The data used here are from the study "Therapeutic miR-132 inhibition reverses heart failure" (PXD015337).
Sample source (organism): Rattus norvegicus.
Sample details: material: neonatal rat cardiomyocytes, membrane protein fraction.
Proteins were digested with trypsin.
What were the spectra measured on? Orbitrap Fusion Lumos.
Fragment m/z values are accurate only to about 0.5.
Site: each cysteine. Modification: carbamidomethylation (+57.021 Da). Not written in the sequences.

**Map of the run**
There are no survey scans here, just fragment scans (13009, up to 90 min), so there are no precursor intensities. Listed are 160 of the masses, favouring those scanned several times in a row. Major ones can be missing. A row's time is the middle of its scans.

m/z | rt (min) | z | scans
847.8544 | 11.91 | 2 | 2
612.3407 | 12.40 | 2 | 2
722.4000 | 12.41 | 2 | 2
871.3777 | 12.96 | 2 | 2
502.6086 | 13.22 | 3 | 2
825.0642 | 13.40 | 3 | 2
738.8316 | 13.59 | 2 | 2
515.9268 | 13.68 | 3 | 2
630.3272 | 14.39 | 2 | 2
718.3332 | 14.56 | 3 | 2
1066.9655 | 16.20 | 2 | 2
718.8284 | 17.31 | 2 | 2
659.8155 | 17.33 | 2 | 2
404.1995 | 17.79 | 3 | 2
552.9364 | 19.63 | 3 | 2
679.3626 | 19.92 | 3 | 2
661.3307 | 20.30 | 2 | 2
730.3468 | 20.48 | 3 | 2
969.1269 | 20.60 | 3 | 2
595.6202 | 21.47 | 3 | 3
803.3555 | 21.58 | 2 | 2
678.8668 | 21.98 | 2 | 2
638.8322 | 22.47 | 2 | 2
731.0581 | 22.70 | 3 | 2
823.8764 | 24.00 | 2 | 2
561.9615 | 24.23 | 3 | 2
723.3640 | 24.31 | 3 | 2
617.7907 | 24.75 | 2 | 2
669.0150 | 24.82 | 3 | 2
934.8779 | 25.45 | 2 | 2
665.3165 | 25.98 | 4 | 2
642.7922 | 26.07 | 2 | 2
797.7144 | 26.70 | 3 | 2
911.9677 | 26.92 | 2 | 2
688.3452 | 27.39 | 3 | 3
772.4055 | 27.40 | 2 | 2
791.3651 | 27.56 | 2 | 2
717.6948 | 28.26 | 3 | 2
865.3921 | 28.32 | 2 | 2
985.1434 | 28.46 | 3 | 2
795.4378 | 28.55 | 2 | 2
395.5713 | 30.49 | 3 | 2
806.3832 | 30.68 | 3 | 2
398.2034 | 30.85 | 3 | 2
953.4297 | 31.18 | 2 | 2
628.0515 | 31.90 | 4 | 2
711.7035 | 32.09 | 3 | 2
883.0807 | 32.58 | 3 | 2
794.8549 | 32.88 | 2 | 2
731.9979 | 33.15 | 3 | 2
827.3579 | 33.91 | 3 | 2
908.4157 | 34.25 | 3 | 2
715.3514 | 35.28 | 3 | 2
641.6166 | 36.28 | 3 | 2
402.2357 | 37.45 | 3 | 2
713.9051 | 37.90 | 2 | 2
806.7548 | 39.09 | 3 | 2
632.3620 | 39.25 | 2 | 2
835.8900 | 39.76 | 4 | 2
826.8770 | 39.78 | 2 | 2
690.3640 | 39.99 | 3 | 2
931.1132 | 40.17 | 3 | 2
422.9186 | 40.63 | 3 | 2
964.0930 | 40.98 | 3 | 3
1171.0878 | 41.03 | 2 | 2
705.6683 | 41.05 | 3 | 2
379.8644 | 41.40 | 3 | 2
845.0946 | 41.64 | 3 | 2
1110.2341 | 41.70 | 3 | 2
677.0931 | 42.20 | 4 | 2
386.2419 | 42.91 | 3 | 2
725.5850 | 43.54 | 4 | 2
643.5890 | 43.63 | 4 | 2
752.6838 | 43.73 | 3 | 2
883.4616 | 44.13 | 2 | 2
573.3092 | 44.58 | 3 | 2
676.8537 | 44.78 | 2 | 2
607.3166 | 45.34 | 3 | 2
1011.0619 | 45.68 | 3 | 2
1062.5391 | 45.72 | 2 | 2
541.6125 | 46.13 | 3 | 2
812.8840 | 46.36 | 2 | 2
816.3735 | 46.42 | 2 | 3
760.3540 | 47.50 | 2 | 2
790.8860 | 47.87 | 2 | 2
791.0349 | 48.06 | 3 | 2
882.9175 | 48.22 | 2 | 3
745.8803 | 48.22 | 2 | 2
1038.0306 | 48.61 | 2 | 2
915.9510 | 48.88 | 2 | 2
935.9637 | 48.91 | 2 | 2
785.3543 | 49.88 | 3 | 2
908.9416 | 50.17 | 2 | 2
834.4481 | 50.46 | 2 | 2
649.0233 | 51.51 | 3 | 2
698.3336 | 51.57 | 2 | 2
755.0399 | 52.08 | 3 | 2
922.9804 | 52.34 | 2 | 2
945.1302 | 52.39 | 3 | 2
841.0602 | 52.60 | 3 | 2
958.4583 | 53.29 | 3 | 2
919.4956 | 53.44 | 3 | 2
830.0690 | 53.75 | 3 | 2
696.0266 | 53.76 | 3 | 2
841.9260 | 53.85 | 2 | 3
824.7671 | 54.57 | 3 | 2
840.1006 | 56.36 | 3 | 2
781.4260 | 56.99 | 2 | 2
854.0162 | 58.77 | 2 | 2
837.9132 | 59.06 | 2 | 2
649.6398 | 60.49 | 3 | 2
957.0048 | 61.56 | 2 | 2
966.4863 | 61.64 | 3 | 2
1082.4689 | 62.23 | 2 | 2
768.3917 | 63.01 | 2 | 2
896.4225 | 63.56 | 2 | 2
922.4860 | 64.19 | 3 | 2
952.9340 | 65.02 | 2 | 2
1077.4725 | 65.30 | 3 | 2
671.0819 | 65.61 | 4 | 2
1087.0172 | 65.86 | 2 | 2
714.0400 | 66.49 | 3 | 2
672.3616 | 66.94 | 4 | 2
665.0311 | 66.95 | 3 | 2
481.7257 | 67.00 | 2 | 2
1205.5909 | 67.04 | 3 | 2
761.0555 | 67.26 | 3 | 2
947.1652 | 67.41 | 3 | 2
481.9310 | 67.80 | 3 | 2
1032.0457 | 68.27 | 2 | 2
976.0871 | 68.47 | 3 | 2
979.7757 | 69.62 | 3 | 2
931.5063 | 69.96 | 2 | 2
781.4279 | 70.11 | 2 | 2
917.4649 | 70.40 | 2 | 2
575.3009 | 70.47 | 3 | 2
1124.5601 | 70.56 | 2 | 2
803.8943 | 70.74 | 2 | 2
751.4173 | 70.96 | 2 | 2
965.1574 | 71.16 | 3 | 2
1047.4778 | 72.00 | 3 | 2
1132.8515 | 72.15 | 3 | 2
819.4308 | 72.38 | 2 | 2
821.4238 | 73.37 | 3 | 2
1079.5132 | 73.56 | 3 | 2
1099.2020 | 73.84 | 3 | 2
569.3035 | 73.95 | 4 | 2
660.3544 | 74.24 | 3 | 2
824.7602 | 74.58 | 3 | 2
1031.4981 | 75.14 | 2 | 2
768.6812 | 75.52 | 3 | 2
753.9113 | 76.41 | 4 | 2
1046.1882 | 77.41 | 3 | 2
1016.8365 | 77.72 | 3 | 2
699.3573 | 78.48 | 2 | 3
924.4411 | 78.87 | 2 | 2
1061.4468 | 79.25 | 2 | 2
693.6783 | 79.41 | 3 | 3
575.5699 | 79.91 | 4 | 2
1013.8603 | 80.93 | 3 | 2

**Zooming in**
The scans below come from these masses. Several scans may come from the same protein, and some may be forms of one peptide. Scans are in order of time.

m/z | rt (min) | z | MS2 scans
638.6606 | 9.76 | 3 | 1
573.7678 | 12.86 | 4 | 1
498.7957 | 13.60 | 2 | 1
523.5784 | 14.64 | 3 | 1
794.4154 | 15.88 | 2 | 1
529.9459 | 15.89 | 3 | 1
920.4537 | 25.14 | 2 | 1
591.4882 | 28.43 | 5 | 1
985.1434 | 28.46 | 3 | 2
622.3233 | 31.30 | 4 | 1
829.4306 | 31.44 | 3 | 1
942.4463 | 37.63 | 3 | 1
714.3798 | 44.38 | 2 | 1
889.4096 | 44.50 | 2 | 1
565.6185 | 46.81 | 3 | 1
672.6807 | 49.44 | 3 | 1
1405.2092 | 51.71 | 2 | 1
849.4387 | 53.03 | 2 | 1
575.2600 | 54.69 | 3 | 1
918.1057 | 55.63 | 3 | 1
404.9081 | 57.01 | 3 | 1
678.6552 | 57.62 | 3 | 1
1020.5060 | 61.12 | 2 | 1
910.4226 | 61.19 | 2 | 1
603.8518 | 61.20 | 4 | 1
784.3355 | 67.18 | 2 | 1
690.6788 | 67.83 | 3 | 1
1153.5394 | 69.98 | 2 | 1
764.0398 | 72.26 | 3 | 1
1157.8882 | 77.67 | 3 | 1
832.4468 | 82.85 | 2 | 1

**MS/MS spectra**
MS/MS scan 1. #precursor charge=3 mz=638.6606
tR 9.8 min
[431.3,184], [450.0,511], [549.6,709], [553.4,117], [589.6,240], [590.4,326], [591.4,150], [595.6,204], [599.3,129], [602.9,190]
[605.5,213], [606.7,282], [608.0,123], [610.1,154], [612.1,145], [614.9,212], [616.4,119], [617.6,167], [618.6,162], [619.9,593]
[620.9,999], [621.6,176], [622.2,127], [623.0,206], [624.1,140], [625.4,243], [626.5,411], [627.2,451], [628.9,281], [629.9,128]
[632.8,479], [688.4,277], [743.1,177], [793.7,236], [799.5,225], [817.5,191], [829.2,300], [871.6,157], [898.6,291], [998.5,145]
Proposed peptide: EQATGSKDAKPLGEAGAAGR [90%]
Peak assignments:
y5	431.3
y8	688.4
y10	898.6
y10²⁺	450.0
y12²⁺	549.6
y16²⁺	743.1
y17²⁺	793.7
y18²⁺	829.2
y18³⁺	553.4
b8	817.5
b8-H2O	799.5
prec-H2O³⁺	632.8

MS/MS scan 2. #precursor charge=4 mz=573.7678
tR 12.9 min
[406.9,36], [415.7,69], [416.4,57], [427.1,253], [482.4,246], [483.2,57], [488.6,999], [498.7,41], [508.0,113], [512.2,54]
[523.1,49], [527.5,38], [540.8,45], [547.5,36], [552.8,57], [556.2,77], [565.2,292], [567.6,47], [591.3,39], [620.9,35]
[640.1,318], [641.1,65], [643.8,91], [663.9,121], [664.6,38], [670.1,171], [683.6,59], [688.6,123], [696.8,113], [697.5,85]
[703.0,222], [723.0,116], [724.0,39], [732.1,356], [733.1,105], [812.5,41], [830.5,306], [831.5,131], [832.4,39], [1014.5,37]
Proposed peptide: DAVEKESAPSPGEDAQHGPQSR [90%]
Peak assignments:
y11²⁺	591.3
y12²⁺	640.1
y12³⁺	427.1
y13²⁺	683.6
y14²⁺	732.1
y14³⁺	488.6
y20³⁺	703.0
b8	830.5
b8²⁺	415.7
b10	1014.5
b10²⁺	508.0
b11²⁺	556.2
y14-H2O²⁺	723.0
b8 isotope	831.5

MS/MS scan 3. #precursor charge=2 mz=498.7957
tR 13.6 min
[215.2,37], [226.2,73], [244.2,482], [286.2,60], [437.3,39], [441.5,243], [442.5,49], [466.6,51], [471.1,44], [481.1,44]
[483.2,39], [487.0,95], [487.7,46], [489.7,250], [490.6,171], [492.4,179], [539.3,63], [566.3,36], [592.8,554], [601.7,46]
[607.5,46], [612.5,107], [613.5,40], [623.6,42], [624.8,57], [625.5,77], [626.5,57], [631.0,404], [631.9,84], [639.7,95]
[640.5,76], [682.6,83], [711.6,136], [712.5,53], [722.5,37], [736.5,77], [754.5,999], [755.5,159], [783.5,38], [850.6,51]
Proposed peptide: NKLPGPDKK [98%]
Peak assignments:
y4²⁺	244.2
y7	754.5
b6	607.5
b7	722.5
b8	850.6
y7-H2O	736.5
b2-NH3	226.2
b5-H2O	492.4
a2	215.2
prec-H2O²⁺	489.7
y7 isotope	755.5

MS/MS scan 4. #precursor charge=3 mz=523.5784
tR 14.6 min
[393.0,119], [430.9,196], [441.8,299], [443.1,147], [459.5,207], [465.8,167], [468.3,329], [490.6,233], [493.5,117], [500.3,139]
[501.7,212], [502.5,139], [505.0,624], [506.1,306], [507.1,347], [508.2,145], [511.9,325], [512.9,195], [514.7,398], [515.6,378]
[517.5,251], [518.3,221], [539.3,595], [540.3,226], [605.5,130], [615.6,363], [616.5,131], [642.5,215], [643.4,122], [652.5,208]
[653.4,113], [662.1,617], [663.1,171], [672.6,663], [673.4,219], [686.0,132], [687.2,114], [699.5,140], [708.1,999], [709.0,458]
Proposed peptide: GPANCKECIAGYTK [99%]
Peak assignments:
y4	468.3
y5	539.3
y6	652.5
y10²⁺	615.6
y11²⁺	672.6
y12²⁺	708.1
y13³⁺	505.0
b5	500.3
b8²⁺	459.5
y5 isotope	540.3
y6 isotope	653.4

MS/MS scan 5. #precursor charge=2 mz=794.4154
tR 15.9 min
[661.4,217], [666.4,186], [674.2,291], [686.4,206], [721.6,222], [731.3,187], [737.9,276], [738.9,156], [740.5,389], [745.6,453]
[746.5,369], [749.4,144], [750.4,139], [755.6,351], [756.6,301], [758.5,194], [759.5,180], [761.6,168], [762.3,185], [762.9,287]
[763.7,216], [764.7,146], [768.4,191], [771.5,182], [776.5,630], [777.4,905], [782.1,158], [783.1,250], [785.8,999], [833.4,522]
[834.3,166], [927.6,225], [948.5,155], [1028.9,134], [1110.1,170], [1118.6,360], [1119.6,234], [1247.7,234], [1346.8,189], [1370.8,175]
Proposed peptide: LKVEGLDGDGEKEAK [99%]
Peak assignments:
y6	661.4
y7	776.5
y8	833.4
y9	948.5
y11	1118.6
y12	1247.7
y13	1346.8
y13²⁺	674.2
y14²⁺	737.9
b7	755.6
b9	927.6
b13	1370.8
b14²⁺	721.6
y7-H2O	758.5
prec-H2O²⁺	785.8
y8 isotope	834.3
y11 isotope	1119.6

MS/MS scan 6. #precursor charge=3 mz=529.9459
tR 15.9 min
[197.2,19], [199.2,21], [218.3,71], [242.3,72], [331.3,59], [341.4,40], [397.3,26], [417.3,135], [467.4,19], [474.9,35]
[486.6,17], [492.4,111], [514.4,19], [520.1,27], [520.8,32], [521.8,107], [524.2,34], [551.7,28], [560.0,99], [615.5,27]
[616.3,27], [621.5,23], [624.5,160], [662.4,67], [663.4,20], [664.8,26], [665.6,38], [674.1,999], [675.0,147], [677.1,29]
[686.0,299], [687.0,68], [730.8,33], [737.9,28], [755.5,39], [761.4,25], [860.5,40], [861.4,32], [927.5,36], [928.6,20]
The same neutral mass as scan 5, at another charge and at about the same time. Recurring here: that scan's b7, b9, y13²⁺ and y14²⁺.
Proposed peptide: LKVEGLDGDGEKEAK [99%]
Peak assignments:
y2	218.3
y6²⁺	331.3
y8²⁺	417.3
y9²⁺	474.9
y11²⁺	560.0
y12²⁺	624.5
y13²⁺	674.1
y14²⁺	737.9
y14³⁺	492.4
b2	242.3
b3	341.4
b7	755.5
b9	927.5
b12²⁺	621.5
b13²⁺	686.0
b9 isotope	928.6

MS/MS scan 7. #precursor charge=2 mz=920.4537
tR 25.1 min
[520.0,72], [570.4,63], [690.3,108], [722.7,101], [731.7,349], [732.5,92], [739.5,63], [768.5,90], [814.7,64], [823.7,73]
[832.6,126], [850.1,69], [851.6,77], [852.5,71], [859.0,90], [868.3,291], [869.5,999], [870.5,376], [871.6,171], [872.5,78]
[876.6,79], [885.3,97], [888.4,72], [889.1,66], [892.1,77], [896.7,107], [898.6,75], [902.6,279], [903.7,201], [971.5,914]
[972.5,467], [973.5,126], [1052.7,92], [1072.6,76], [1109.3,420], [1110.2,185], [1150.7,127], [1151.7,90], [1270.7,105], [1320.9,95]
Proposed peptide: KPASVSPTTPPSPTEGEAS [90%]
Peak assignments:
y7	690.3
y10	971.5
y11	1072.6
y13	1270.7
b6	570.4
b8	768.5
b9	869.5
b12	1150.7
b15²⁺	739.5
b17²⁺	832.6
b18²⁺	868.3
b9-H2O	851.6
b9 isotope	870.5
y10 isotope	972.5
b12 isotope	1151.7

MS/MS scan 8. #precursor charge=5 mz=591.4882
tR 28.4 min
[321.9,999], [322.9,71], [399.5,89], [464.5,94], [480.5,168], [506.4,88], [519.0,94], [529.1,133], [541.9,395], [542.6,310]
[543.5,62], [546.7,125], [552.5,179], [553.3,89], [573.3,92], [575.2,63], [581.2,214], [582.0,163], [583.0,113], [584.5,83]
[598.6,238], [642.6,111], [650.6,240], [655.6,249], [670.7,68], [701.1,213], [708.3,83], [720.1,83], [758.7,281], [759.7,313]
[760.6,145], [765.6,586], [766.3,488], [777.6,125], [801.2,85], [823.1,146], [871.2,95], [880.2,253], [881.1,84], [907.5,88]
Proposed peptide: KDTQTVHSNALNEDTQDELGDPRLEK [90%]
Peak assignments:
y5²⁺	321.9
y8²⁺	464.5
y11²⁺	650.6
y12²⁺	701.1
y13²⁺	758.7
y14²⁺	823.1
y15²⁺	880.2
b10²⁺	541.9
b11²⁺	598.6
b13²⁺	720.1
b13³⁺	480.5
b14²⁺	777.6
b15³⁺	552.5
y5 or y17-H2O³⁺	642.6

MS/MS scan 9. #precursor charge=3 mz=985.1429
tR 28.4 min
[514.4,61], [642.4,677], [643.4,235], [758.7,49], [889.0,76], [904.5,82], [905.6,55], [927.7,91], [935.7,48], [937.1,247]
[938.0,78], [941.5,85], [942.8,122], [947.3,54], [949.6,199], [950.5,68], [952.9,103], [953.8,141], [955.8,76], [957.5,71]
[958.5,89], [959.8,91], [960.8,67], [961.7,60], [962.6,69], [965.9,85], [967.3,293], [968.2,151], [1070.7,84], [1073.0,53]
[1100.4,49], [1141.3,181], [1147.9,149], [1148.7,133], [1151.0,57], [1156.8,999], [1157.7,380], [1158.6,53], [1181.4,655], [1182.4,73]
Proposed peptide: KDTQTVHSNALNEDTQDELGDPRLEK [90%]
Peak assignments:
y5	642.4
y8	927.7
y13²⁺	758.7
y20²⁺	1141.3
y24³⁺	904.5
y25³⁺	942.8
b17²⁺	949.6
b19²⁺	1070.7
b21²⁺	1156.8
y5 isotope	643.4

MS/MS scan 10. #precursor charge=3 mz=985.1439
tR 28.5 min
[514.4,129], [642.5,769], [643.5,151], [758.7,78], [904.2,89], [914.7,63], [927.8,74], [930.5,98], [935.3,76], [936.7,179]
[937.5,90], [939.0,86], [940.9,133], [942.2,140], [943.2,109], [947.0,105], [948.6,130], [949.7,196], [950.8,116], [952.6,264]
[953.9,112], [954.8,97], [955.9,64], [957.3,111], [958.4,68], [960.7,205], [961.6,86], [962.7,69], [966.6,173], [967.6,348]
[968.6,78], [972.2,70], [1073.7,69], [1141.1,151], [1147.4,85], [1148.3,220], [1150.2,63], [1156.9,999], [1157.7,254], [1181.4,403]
Same precursor as scan 9 and at about the same time. Shared peaks include scan 9's b17²⁺, b21²⁺, y5, y13²⁺, y20²⁺ and y24³⁺.
Proposed peptide: KDTQTVHSNALNEDTQDELGDPRLEK [90%]
Peak assignments:
y5	642.5
y13²⁺	758.7
y17²⁺	972.2
y20²⁺	1141.1
y24³⁺	904.2
b17²⁺	949.7
b21²⁺	1156.9
y16²⁺ or b25³⁺	936.7
y5 isotope	643.5

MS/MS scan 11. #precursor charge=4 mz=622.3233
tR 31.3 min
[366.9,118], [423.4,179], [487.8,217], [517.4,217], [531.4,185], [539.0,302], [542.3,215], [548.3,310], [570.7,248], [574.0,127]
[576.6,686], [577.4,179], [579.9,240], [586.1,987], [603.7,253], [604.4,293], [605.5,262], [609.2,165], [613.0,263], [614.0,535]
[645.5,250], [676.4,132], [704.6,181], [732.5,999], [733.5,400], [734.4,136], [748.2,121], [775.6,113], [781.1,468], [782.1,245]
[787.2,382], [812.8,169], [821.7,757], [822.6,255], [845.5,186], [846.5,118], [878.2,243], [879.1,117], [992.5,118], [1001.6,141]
Proposed peptide: KPIYTPSHPKEESFLSQCPIK [99%]
Peak assignments:
y4	517.4
y5	645.5
y6	732.5
y6²⁺	366.9
y7	845.5
y7²⁺	423.4
y8	992.5
y20³⁺	787.2
b12²⁺	704.6
b13²⁺	748.2
b14²⁺	821.7
b14³⁺	548.3
b15²⁺	878.2
b15³⁺	586.1
y7 isotope	846.5

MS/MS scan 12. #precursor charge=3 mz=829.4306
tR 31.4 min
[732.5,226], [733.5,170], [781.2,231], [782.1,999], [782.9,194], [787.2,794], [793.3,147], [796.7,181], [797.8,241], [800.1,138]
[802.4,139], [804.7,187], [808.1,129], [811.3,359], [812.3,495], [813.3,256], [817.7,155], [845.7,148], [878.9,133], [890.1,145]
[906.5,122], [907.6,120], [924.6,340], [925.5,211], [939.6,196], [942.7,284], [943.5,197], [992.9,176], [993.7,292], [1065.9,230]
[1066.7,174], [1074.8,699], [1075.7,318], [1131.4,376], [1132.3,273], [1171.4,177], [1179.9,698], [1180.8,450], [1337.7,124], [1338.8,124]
The same neutral mass as scan 11, at another charge and at about the same time. Recurring here: that scan's y6, y7 and y20³⁺.
Proposed peptide: KPIYTPSHPKEESFLSQCPIK [99%]
Peak assignments:
y6	732.5
y7	845.7
y11	1337.7
y13²⁺	782.1
y16²⁺	942.7
y18²⁺	1074.8
y19²⁺	1131.4
y20²⁺	1179.9
y20³⁺	787.2
b8	924.6
b8-H2O	906.5
b18²⁺ or y18-H2O²⁺	1065.9
b8 isotope	925.5
y11 isotope	1338.8

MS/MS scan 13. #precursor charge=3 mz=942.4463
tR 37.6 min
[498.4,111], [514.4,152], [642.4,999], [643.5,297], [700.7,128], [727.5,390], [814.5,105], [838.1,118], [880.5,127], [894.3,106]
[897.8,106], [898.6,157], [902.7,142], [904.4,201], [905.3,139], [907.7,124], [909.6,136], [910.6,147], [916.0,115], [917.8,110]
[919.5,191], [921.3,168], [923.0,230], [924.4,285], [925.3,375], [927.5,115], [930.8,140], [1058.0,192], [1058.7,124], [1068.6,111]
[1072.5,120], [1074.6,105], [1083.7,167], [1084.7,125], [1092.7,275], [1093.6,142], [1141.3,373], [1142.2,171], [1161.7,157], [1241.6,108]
Compared with scan 9, this peptide measures about 128.09 Da lighter. The peaks in common include scan 9's y5, y8 and y24³⁺. Shifted by that mass, divided by the ion's charge: scan 9's b21²⁺ to 1092.7 (b20²⁺ here).
Proposed peptide: DTQTVHSNALNEDTQDELGDPRLEK [90%]
Peak assignments:
y5	642.4
y7	814.5
y8	927.5
y19²⁺	1072.5
y22²⁺	1241.6
y24³⁺	904.4
b20²⁺	1092.7
y8-H2O	909.6
b20-H2O²⁺	1083.7
y20²⁺ or b21²⁺	1141.3
y5 isotope	643.5

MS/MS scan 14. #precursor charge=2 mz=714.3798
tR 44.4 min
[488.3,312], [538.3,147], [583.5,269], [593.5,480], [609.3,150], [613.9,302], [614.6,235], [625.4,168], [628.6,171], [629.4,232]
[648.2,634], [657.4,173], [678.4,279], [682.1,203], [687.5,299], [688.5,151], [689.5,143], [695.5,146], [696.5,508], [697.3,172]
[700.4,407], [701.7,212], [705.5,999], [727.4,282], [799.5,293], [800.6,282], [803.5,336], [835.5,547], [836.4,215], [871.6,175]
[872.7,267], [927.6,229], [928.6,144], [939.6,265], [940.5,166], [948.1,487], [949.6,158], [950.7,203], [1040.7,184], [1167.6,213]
Proposed peptide: LKTHLPIFSQED [99%]
Peak assignments:
y5	625.4
y7	835.5
y8	948.1
b5	593.5
b7	803.5
b8	950.7
b10²⁺	583.5
b11²⁺	648.2
prec-H2O²⁺	705.5
y7 isotope	836.4

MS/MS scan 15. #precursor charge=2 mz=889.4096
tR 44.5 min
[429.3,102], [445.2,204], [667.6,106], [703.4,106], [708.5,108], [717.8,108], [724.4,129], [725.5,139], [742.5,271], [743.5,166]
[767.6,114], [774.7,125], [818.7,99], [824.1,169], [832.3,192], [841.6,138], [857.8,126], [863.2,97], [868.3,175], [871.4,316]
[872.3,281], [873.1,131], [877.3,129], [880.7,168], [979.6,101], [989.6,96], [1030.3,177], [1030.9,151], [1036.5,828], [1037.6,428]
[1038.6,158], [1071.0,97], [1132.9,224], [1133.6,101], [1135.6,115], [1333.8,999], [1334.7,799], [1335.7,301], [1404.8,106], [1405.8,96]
Proposed peptide: MNQAPTVGFEEDVGQR [99%]
Peak assignments:
y6	703.4
y7	832.3
y8	979.6
y9	1036.5
y10	1135.6
y12	1333.8
y12²⁺	667.6
y13	1404.8
y15²⁺	824.1
b4	445.2
b7	742.5
b7-H2O	724.4
b7-NH3	725.5
prec-H2O²⁺	880.7
b7 isotope	743.5
y9 isotope	1037.6
y12 isotope	1334.7
y13 isotope	1405.8

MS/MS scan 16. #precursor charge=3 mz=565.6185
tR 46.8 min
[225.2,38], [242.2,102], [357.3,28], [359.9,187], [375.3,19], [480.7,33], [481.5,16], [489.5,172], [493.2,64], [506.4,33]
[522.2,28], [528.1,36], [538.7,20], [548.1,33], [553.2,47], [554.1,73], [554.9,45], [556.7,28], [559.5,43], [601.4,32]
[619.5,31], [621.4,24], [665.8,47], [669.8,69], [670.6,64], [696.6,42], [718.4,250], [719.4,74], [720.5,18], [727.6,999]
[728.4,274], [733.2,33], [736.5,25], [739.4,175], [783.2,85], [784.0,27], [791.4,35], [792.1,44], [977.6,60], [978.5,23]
Proposed peptide: LQDTYKLDPDMISR [99%]
Peak assignments:
y3	375.3
y4	506.4
y6	718.4
y6²⁺	359.9
y10²⁺	619.5
y11²⁺	669.8
y12²⁺	727.6
y13²⁺	791.4
b2	242.2
b8	977.6
b8²⁺	489.5
b2-NH3	225.2
y6 isotope	719.4
b8 isotope	978.5

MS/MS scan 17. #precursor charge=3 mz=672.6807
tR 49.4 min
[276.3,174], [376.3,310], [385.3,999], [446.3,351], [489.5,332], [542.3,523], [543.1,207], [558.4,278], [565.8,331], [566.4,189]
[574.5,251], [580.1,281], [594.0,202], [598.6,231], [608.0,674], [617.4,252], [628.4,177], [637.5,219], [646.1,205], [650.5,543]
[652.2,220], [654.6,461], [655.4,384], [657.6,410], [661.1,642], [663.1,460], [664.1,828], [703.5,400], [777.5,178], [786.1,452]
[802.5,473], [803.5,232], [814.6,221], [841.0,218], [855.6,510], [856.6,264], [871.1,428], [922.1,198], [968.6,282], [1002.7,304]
Proposed peptide: ESTEKGSPLGEVVEQGLTR [90%]
Peak assignments:
y2	276.3
y4	446.3
y5	574.5
y6	703.5
y7	802.5
b12²⁺	608.0
b13²⁺	657.6
b16²⁺	814.6
b17²⁺	871.1
b10-H2O	968.6
b11²⁺ or b5-NH3	558.4
y7 isotope	803.5

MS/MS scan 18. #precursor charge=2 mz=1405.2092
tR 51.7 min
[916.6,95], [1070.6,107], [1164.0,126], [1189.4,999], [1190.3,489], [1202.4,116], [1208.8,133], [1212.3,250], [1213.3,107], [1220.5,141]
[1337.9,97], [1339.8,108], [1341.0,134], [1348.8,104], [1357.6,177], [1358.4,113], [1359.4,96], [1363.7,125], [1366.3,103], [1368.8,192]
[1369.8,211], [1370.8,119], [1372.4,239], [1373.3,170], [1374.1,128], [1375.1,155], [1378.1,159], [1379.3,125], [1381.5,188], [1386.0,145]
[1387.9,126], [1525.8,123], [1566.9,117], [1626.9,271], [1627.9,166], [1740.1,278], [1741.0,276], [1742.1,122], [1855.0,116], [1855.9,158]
Proposed peptide: IQEITEQLDITTSEYEKEKLNER [99%]
Peak assignments:
y7	916.6
y9	1208.8
y10	1337.9
y12	1525.8
y13	1626.9
y14	1740.1
y15	1855.0
y19²⁺	1164.0
y20²⁺	1220.5
y22²⁺	1348.8
b9	1070.6
b12	1386.0
b12-NH3	1368.8
y13 isotope	1627.9
y14 isotope	1741.0
y15 isotope	1855.9

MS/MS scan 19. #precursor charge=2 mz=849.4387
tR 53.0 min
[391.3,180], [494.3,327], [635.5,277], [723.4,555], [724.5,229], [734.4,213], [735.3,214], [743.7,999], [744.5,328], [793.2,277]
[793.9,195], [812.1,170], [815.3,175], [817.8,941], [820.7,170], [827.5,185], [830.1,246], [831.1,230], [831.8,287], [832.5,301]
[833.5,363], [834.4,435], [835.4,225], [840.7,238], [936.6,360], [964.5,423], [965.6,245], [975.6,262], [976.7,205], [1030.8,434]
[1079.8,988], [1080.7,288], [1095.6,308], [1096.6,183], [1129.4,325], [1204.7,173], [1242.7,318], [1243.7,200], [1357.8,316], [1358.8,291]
Proposed peptide: VIKDFMIQGGDFTAR [99%]
Peak assignments:
y4	494.3
y7	723.4
y9	964.5
y10	1095.6
y11	1242.7
y12	1357.8
y13²⁺	743.7
b6	734.4
b8	975.6
b11	1204.7
prec-H2O²⁺	840.7
y7 isotope	724.5
y9 isotope	965.6
b8 isotope	976.7
y10 isotope	1096.6
y11 isotope	1243.7
y12 isotope	1358.8

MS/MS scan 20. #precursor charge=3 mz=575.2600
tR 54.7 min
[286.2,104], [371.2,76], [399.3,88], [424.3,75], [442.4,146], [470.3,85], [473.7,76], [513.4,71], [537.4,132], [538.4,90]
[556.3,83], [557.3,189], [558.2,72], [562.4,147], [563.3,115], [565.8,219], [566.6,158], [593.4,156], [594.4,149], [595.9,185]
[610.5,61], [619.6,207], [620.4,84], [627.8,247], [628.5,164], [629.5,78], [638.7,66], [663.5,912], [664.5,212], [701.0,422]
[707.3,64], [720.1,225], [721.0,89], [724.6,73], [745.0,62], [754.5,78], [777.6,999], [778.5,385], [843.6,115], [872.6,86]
Proposed peptide: GLDIAMMDMCPGEKR [90%]
Peak assignments:
y9²⁺	562.4
y10²⁺	627.8
y11²⁺	663.5
y12²⁺	720.1
y13²⁺	777.6
b3	286.2
b4	399.3
b5	470.3
b8²⁺	424.3
a4	371.2

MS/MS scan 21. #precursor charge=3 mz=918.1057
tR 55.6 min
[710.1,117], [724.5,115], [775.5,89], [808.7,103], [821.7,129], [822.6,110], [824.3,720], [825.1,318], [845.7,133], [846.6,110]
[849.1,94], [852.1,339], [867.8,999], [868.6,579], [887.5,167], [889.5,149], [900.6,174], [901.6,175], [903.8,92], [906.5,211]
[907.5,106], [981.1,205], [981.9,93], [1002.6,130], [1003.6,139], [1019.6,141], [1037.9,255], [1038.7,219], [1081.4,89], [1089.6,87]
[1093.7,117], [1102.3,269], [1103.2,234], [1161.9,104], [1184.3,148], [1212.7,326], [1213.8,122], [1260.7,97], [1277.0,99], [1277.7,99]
Proposed peptide: AEEGYENLLSPSDM[+15.9949]THIKSDTLASK [90%]
Peak assignments:
y14²⁺	775.5
y15²⁺	824.3
y16²⁺	867.8
y19²⁺	1037.9
y20²⁺	1102.3
y22³⁺	808.7
b8	906.5
b9	1019.6
b10-NH3	1089.6
b8 isotope	907.5

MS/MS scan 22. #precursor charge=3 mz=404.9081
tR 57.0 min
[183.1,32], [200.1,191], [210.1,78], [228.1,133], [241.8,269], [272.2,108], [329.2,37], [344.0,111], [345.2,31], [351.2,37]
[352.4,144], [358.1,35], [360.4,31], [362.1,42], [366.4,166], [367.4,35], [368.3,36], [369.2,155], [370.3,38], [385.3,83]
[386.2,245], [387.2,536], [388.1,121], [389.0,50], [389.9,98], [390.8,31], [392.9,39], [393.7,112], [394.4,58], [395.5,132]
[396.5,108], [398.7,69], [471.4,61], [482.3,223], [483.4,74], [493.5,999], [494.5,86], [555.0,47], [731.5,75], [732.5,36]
Proposed peptide: NIFKDLPLPR [90%]
Peak assignments:
y2	272.2
y3	385.3
y4	482.3
y4²⁺	241.8
y8²⁺	493.5
b2	228.1
b6	731.5
b6²⁺	366.4
b8²⁺	471.4
y3-NH3	368.3
b2-H2O	210.1
a2	200.1
y4 isotope	483.4
b6 isotope	732.5

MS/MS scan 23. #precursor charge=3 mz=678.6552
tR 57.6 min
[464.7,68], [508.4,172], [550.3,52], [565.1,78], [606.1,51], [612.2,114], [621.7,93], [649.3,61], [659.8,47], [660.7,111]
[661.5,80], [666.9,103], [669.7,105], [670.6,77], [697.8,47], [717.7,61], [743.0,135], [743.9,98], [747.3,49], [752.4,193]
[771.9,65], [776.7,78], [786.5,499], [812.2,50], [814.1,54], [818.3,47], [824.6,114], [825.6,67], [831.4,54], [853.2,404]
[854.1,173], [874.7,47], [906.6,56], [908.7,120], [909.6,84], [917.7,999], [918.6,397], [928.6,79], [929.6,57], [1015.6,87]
Compared with scan 21, the neutral mass is about 718.35 Da lighter. Moved by the same mass, divided by the ion's charge: that scan's y15²⁺ to 464.7 (y8²⁺ here), y16²⁺ to 508.4 (y9²⁺ here), y20²⁺ to 743.0 (y13²⁺ here).
Proposed peptide: AEEGYENLLSPSDMTHIK [99%]
Peak assignments:
y7	831.4
y8	928.6
y8²⁺	464.7
y9	1015.6
y9²⁺	508.4
y11²⁺	621.7
y13²⁺	743.0
y14²⁺	824.6
y15²⁺	853.2
y16²⁺	917.7
b5	550.3
y16-H2O²⁺	908.7
y8 isotope	929.6

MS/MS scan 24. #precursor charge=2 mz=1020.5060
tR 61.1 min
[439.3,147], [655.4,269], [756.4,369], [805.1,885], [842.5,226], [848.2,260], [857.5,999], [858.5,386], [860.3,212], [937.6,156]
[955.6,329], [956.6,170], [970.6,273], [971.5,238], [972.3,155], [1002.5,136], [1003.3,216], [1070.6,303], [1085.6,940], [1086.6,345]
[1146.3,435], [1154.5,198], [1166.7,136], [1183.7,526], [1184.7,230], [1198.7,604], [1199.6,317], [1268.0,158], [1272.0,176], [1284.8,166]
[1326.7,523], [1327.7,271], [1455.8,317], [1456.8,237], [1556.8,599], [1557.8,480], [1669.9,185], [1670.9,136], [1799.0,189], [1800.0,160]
Compared with scan 18, the neutral mass is about 769.41 Da lighter. The peaks in common include that scan's b9. Moved by the same mass: that scan's y9 to 439.3 (y3 here), y12 to 756.4 (y6 here), y13 to 857.5 (y7 here), y14 to 970.6 (y8 here), y15 to 1085.6 (y9 here).
Proposed peptide: IQEITEQLDITTSEYEK [99%]
Peak assignments:
y3	439.3
y5	655.4
y6	756.4
y7	857.5
y8	970.6
y9	1085.6
y10	1198.7
y11	1326.7
y12	1455.8
y13	1556.8
y14	1669.9
y15	1799.0
b7	842.5
b8	955.6
b9	1070.6
b10	1183.7
b11	1284.8
b8-H2O	937.6
b10-NH3	1166.7
y7 isotope	858.5
b8 isotope	956.6
y9 isotope	1086.6
b10 isotope	1184.7
y10 isotope	1199.6
y11 isotope	1327.7
y12 isotope	1456.8
y13 isotope	1557.8
y14 isotope	1670.9
y15 isotope	1800.0

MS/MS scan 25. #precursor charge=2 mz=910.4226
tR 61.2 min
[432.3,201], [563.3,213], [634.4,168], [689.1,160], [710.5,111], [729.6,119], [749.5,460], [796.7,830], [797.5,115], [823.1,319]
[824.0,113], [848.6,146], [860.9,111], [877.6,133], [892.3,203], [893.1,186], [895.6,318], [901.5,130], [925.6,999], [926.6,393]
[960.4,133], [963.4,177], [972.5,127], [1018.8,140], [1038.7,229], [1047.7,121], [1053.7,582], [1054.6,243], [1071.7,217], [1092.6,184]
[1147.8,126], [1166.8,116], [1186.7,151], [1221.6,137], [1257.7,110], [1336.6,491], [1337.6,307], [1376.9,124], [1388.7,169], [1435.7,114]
Proposed peptide: ASLLVDEEDVDAMEQR [99%]
Peak assignments:
y3	432.3
y4	563.3
y5	634.4
y6	749.5
y7	848.6
y8	963.4
y9	1092.6
y10	1221.6
y11	1336.6
y12	1435.7
b9	972.5
b10	1071.7
b11	1186.7
b12	1257.7
b13	1388.7
b7-H2O	710.5
prec-H2O²⁺	901.5
y11 isotope	1337.6

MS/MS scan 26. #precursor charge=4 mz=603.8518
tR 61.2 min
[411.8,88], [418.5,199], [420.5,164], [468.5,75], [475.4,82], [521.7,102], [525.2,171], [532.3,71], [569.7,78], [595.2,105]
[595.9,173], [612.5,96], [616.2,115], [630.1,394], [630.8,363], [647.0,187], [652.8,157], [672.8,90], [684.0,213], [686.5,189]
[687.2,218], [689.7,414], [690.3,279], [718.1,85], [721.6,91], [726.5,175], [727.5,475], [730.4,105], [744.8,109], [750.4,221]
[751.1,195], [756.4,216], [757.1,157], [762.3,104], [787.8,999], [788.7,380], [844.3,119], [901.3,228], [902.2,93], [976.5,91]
Proposed peptide: RQGGLGPIRIPLLSDLNHQISK [99%]
Peak assignments:
y4	475.4
y5	612.5
y6	726.5
b9²⁺	468.5
b12²⁺	630.1
b13²⁺	686.5
b15²⁺	787.8
b16²⁺	844.3
b17²⁺	901.3
b19³⁺	689.7
b20³⁺	727.5
b21³⁺	756.4
b12³⁺ or y7²⁺	420.5
b14²⁺ or y13-H2O²⁺	730.4

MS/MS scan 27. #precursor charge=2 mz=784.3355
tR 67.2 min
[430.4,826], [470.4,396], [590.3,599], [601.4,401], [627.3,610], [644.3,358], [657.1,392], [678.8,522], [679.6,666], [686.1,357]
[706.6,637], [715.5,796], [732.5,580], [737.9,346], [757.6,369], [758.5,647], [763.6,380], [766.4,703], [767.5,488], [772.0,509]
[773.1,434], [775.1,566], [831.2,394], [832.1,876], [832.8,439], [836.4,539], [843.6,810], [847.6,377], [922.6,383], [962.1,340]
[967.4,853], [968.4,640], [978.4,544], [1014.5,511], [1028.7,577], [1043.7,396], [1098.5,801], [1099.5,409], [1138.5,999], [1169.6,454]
Proposed peptide: GLDIAMMDMCPGEK [99%]
Peak assignments:
y4	430.4
y5	590.3
y7	836.4
y8	967.4
y9	1098.5
y10	1169.6
b5	470.4
b6	601.4
b7	732.5
b9	978.4
b10	1138.5
prec-H2O²⁺	775.1
y8 isotope	968.4
y9 isotope	1099.5

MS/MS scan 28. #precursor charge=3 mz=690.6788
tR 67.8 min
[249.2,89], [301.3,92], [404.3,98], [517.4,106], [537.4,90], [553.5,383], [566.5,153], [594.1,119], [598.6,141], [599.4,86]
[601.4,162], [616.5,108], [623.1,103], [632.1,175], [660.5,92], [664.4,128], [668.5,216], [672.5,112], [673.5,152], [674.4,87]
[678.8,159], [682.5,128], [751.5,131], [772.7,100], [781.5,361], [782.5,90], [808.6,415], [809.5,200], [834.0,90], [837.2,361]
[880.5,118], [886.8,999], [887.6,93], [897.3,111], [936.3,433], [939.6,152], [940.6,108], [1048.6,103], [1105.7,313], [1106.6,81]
Proposed peptide: TKSWIEEQEMGSFLSVAK [90%]
Peak assignments:
y4	404.3
y5	517.4
y6	664.4
y7	751.5
y8	808.6
y9	939.6
b5	616.5
b9²⁺	566.5
b10²⁺	632.1
b11²⁺	660.5
b14²⁺	834.0
y8 isotope	809.5
y9 isotope	940.6

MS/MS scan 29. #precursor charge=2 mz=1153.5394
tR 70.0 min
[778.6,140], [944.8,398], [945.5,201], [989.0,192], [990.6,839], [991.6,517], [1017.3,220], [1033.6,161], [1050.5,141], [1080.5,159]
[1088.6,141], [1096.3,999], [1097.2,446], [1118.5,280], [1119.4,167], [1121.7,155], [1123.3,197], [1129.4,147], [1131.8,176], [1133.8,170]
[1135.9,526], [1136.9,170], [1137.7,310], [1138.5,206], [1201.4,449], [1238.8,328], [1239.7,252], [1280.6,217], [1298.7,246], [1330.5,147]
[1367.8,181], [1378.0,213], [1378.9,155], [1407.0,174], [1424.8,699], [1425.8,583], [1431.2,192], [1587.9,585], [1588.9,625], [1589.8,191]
Proposed peptide: DGTGGMSIYGETFPDENFKLK [99%]
Peak assignments:
y6	778.6
y8	990.6
y9	1137.7
y10	1238.8
y11	1367.8
y12	1424.8
y13	1587.9
y18²⁺	1017.3
y20²⁺	1096.3
b20²⁺	1080.5
b11-H2O	1050.5
y8 isotope	991.6
y9 isotope	1138.5
y10 isotope	1239.7
y12 isotope	1425.8
y13 isotope	1588.9

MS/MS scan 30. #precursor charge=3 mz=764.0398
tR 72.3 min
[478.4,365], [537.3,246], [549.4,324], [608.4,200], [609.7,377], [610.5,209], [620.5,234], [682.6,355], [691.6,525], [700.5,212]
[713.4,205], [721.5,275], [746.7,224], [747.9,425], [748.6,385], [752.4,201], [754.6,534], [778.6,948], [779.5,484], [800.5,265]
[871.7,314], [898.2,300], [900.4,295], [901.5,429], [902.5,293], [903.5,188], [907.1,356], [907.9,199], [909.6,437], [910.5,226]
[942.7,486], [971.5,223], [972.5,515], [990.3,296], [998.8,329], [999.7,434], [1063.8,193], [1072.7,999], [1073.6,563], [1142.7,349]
Proposed peptide: THSYGTAAIGCVYMGTAAALFK [99%]
Peak assignments:
y4	478.4
y5	549.4
y6	620.5
y7	721.5
y8	778.6
y9	909.6
y18²⁺	901.5
b12²⁺	609.7
b13²⁺	691.6
b17²⁺	871.7
b18²⁺	907.1
b19²⁺	942.7
b20-H2O²⁺	990.3
b21-H2O²⁺	1063.8
y10 or b21²⁺	1072.7
y8 isotope	779.5
y9 isotope	910.5

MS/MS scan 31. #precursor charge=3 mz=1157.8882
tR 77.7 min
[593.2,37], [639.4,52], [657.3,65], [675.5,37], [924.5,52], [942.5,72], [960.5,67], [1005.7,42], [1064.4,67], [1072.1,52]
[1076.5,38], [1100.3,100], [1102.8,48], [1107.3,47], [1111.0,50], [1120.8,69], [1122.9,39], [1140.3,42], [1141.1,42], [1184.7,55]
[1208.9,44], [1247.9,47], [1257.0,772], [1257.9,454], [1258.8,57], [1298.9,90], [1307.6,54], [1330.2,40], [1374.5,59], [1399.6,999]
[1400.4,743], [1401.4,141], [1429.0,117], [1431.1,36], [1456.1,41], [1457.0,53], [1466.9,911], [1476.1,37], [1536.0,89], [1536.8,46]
Proposed peptide: SSGADGSLPSTPPPPEEEDDELYRQSLEIISR [60%]
Peak assignments:
y18²⁺	1111.0
y21²⁺	1257.0
y24²⁺	1399.6
y25²⁺	1456.1
y30³⁺	1100.3
b11	960.5
y22-NH3²⁺	1298.9
b8-H2O	657.3
b11-H2O	942.5

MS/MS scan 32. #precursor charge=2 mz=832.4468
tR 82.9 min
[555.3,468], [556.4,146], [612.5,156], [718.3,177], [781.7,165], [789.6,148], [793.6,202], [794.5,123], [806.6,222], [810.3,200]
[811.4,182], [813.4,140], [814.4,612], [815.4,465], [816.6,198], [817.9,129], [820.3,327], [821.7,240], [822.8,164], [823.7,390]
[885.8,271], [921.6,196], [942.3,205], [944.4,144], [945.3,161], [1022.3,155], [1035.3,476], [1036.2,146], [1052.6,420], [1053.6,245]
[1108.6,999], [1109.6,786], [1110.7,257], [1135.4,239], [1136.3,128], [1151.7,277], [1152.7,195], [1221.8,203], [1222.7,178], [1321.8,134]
Proposed peptide: TQLGLVMDGFNSLLR [99%]
Peak assignments:
y7	806.6
y8	921.6
y9	1052.6
y10	1151.7
y12	1321.8
y13²⁺	718.3
b6	612.5
y7-NH3	789.6
prec-H2O²⁺	823.7
y9 isotope	1053.6
y10 isotope	1152.7

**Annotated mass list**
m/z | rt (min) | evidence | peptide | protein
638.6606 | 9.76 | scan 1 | EQATGSKDAKPLGEAGAAGR | Mcl1
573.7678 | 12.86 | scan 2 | DAVEKESAPSPGEDAQHGPQSR | Pcolce
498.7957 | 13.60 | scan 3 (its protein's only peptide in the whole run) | NKLPGPDKK | Ercc6l2 (rests on one peptide)
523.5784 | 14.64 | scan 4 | GPANCKECIAGYTK | Creld2
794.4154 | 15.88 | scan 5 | LKVEGLDGDGEKEAK | Lrpap1
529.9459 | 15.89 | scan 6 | LKVEGLDGDGEKEAK | Lrpap1
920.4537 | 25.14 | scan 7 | KPASVSPTTPPSPTEGEAS | Dync1li1
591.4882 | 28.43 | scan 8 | KDTQTVHSNALNEDTQDELGDPRLEK | Lrpap1
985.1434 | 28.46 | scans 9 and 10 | KDTQTVHSNALNEDTQDELGDPRLEK | Lrpap1
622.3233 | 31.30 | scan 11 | KPIYTPSHPKEESFLSQCPIK | Enpp1
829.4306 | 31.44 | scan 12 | KPIYTPSHPKEESFLSQCPIK | Enpp1
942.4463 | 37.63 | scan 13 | DTQTVHSNALNEDTQDELGDPRLEK | Lrpap1
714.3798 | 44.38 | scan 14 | LKTHLPIFSQED | Enpp1
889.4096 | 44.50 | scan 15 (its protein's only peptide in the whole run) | MNQAPTVGFEEDVGQR | St6galnac4 (rests on one peptide)
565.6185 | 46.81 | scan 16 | LQDTYKLDPDMISR | P4ha2
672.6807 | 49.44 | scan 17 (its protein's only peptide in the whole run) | ESTEKGSPLGEVVEQGLTR | Dap3 (rests on one peptide)
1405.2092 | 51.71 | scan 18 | IQEITEQLDITTSEYEKEKLNER | Hspd1
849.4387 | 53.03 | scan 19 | VIKDFMIQGGDFTAR | Ppic
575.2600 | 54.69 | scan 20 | GLDIAMMDMCPGEKR | Fkbp7
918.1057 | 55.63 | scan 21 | AEEGYENLLSPSDM[+15.9949]THIKSDTLASK | Lrpap1
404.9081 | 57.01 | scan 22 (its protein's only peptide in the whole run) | NIFKDLPLPR | Mecr (rests on one peptide)
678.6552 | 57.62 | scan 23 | AEEGYENLLSPSDMTHIK | Lrpap1
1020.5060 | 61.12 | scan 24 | IQEITEQLDITTSEYEK | Hspd1
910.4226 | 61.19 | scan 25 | ASLLVDEEDVDAMEQR | Nup98
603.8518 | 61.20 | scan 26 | RQGGLGPIRIPLLSDLNHQISK | Prdx4
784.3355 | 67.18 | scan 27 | GLDIAMMDMCPGEK | Fkbp7
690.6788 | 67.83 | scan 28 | TKSWIEEQEMGSFLSVAK | Lap3
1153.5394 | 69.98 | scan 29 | DGTGGMSIYGETFPDENFKLK | Ppic
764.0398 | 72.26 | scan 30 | THSYGTAAIGCVYMGTAAALFK | Ndufa11
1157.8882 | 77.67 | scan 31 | SSGADGSLPSTPPPPEEEDDELYRQSLEIISR (uncertain) | Mcl1, if the peptide is right
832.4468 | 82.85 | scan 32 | TQLGLVMDGFNSLLR | Sacm1l

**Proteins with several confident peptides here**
- Scans 5, 6, 8, 9, 10, 13, 21 and 23: 5 peptides of Alpha-2-macroglobulin receptor-associated protein (Lrpap1, Q99068). These scans cover residues 99-113, 131-156 and 199-223 of its 360 residues.
- Scans 11, 12 and 14: 2 peptides of Ectonucleotide pyrophosphatase/phosphodiesterase family member 1 (Enpp1, Q924C3). These scans cover residues 579-599 and 895-906 of its 906 residues.
- Scans 18 and 24: 2 peptides of 60 kDa heat shock protein, mitochondrial (Hspd1, P63039). These scans cover residues 371-393 of its 573 residues.
- Scans 19 and 29: 2 peptides of Peptidyl-prolyl cis-trans isomerase (Ppic, A0A8I5ZN96). These scans cover residues 90-125 of its 212 residues.
- Scans 20 and 27: 2 peptides of peptidylprolyl isomerase (Fkbp7, A0A8I6A5N3). These scans cover residues 91-105 of its 260 residues.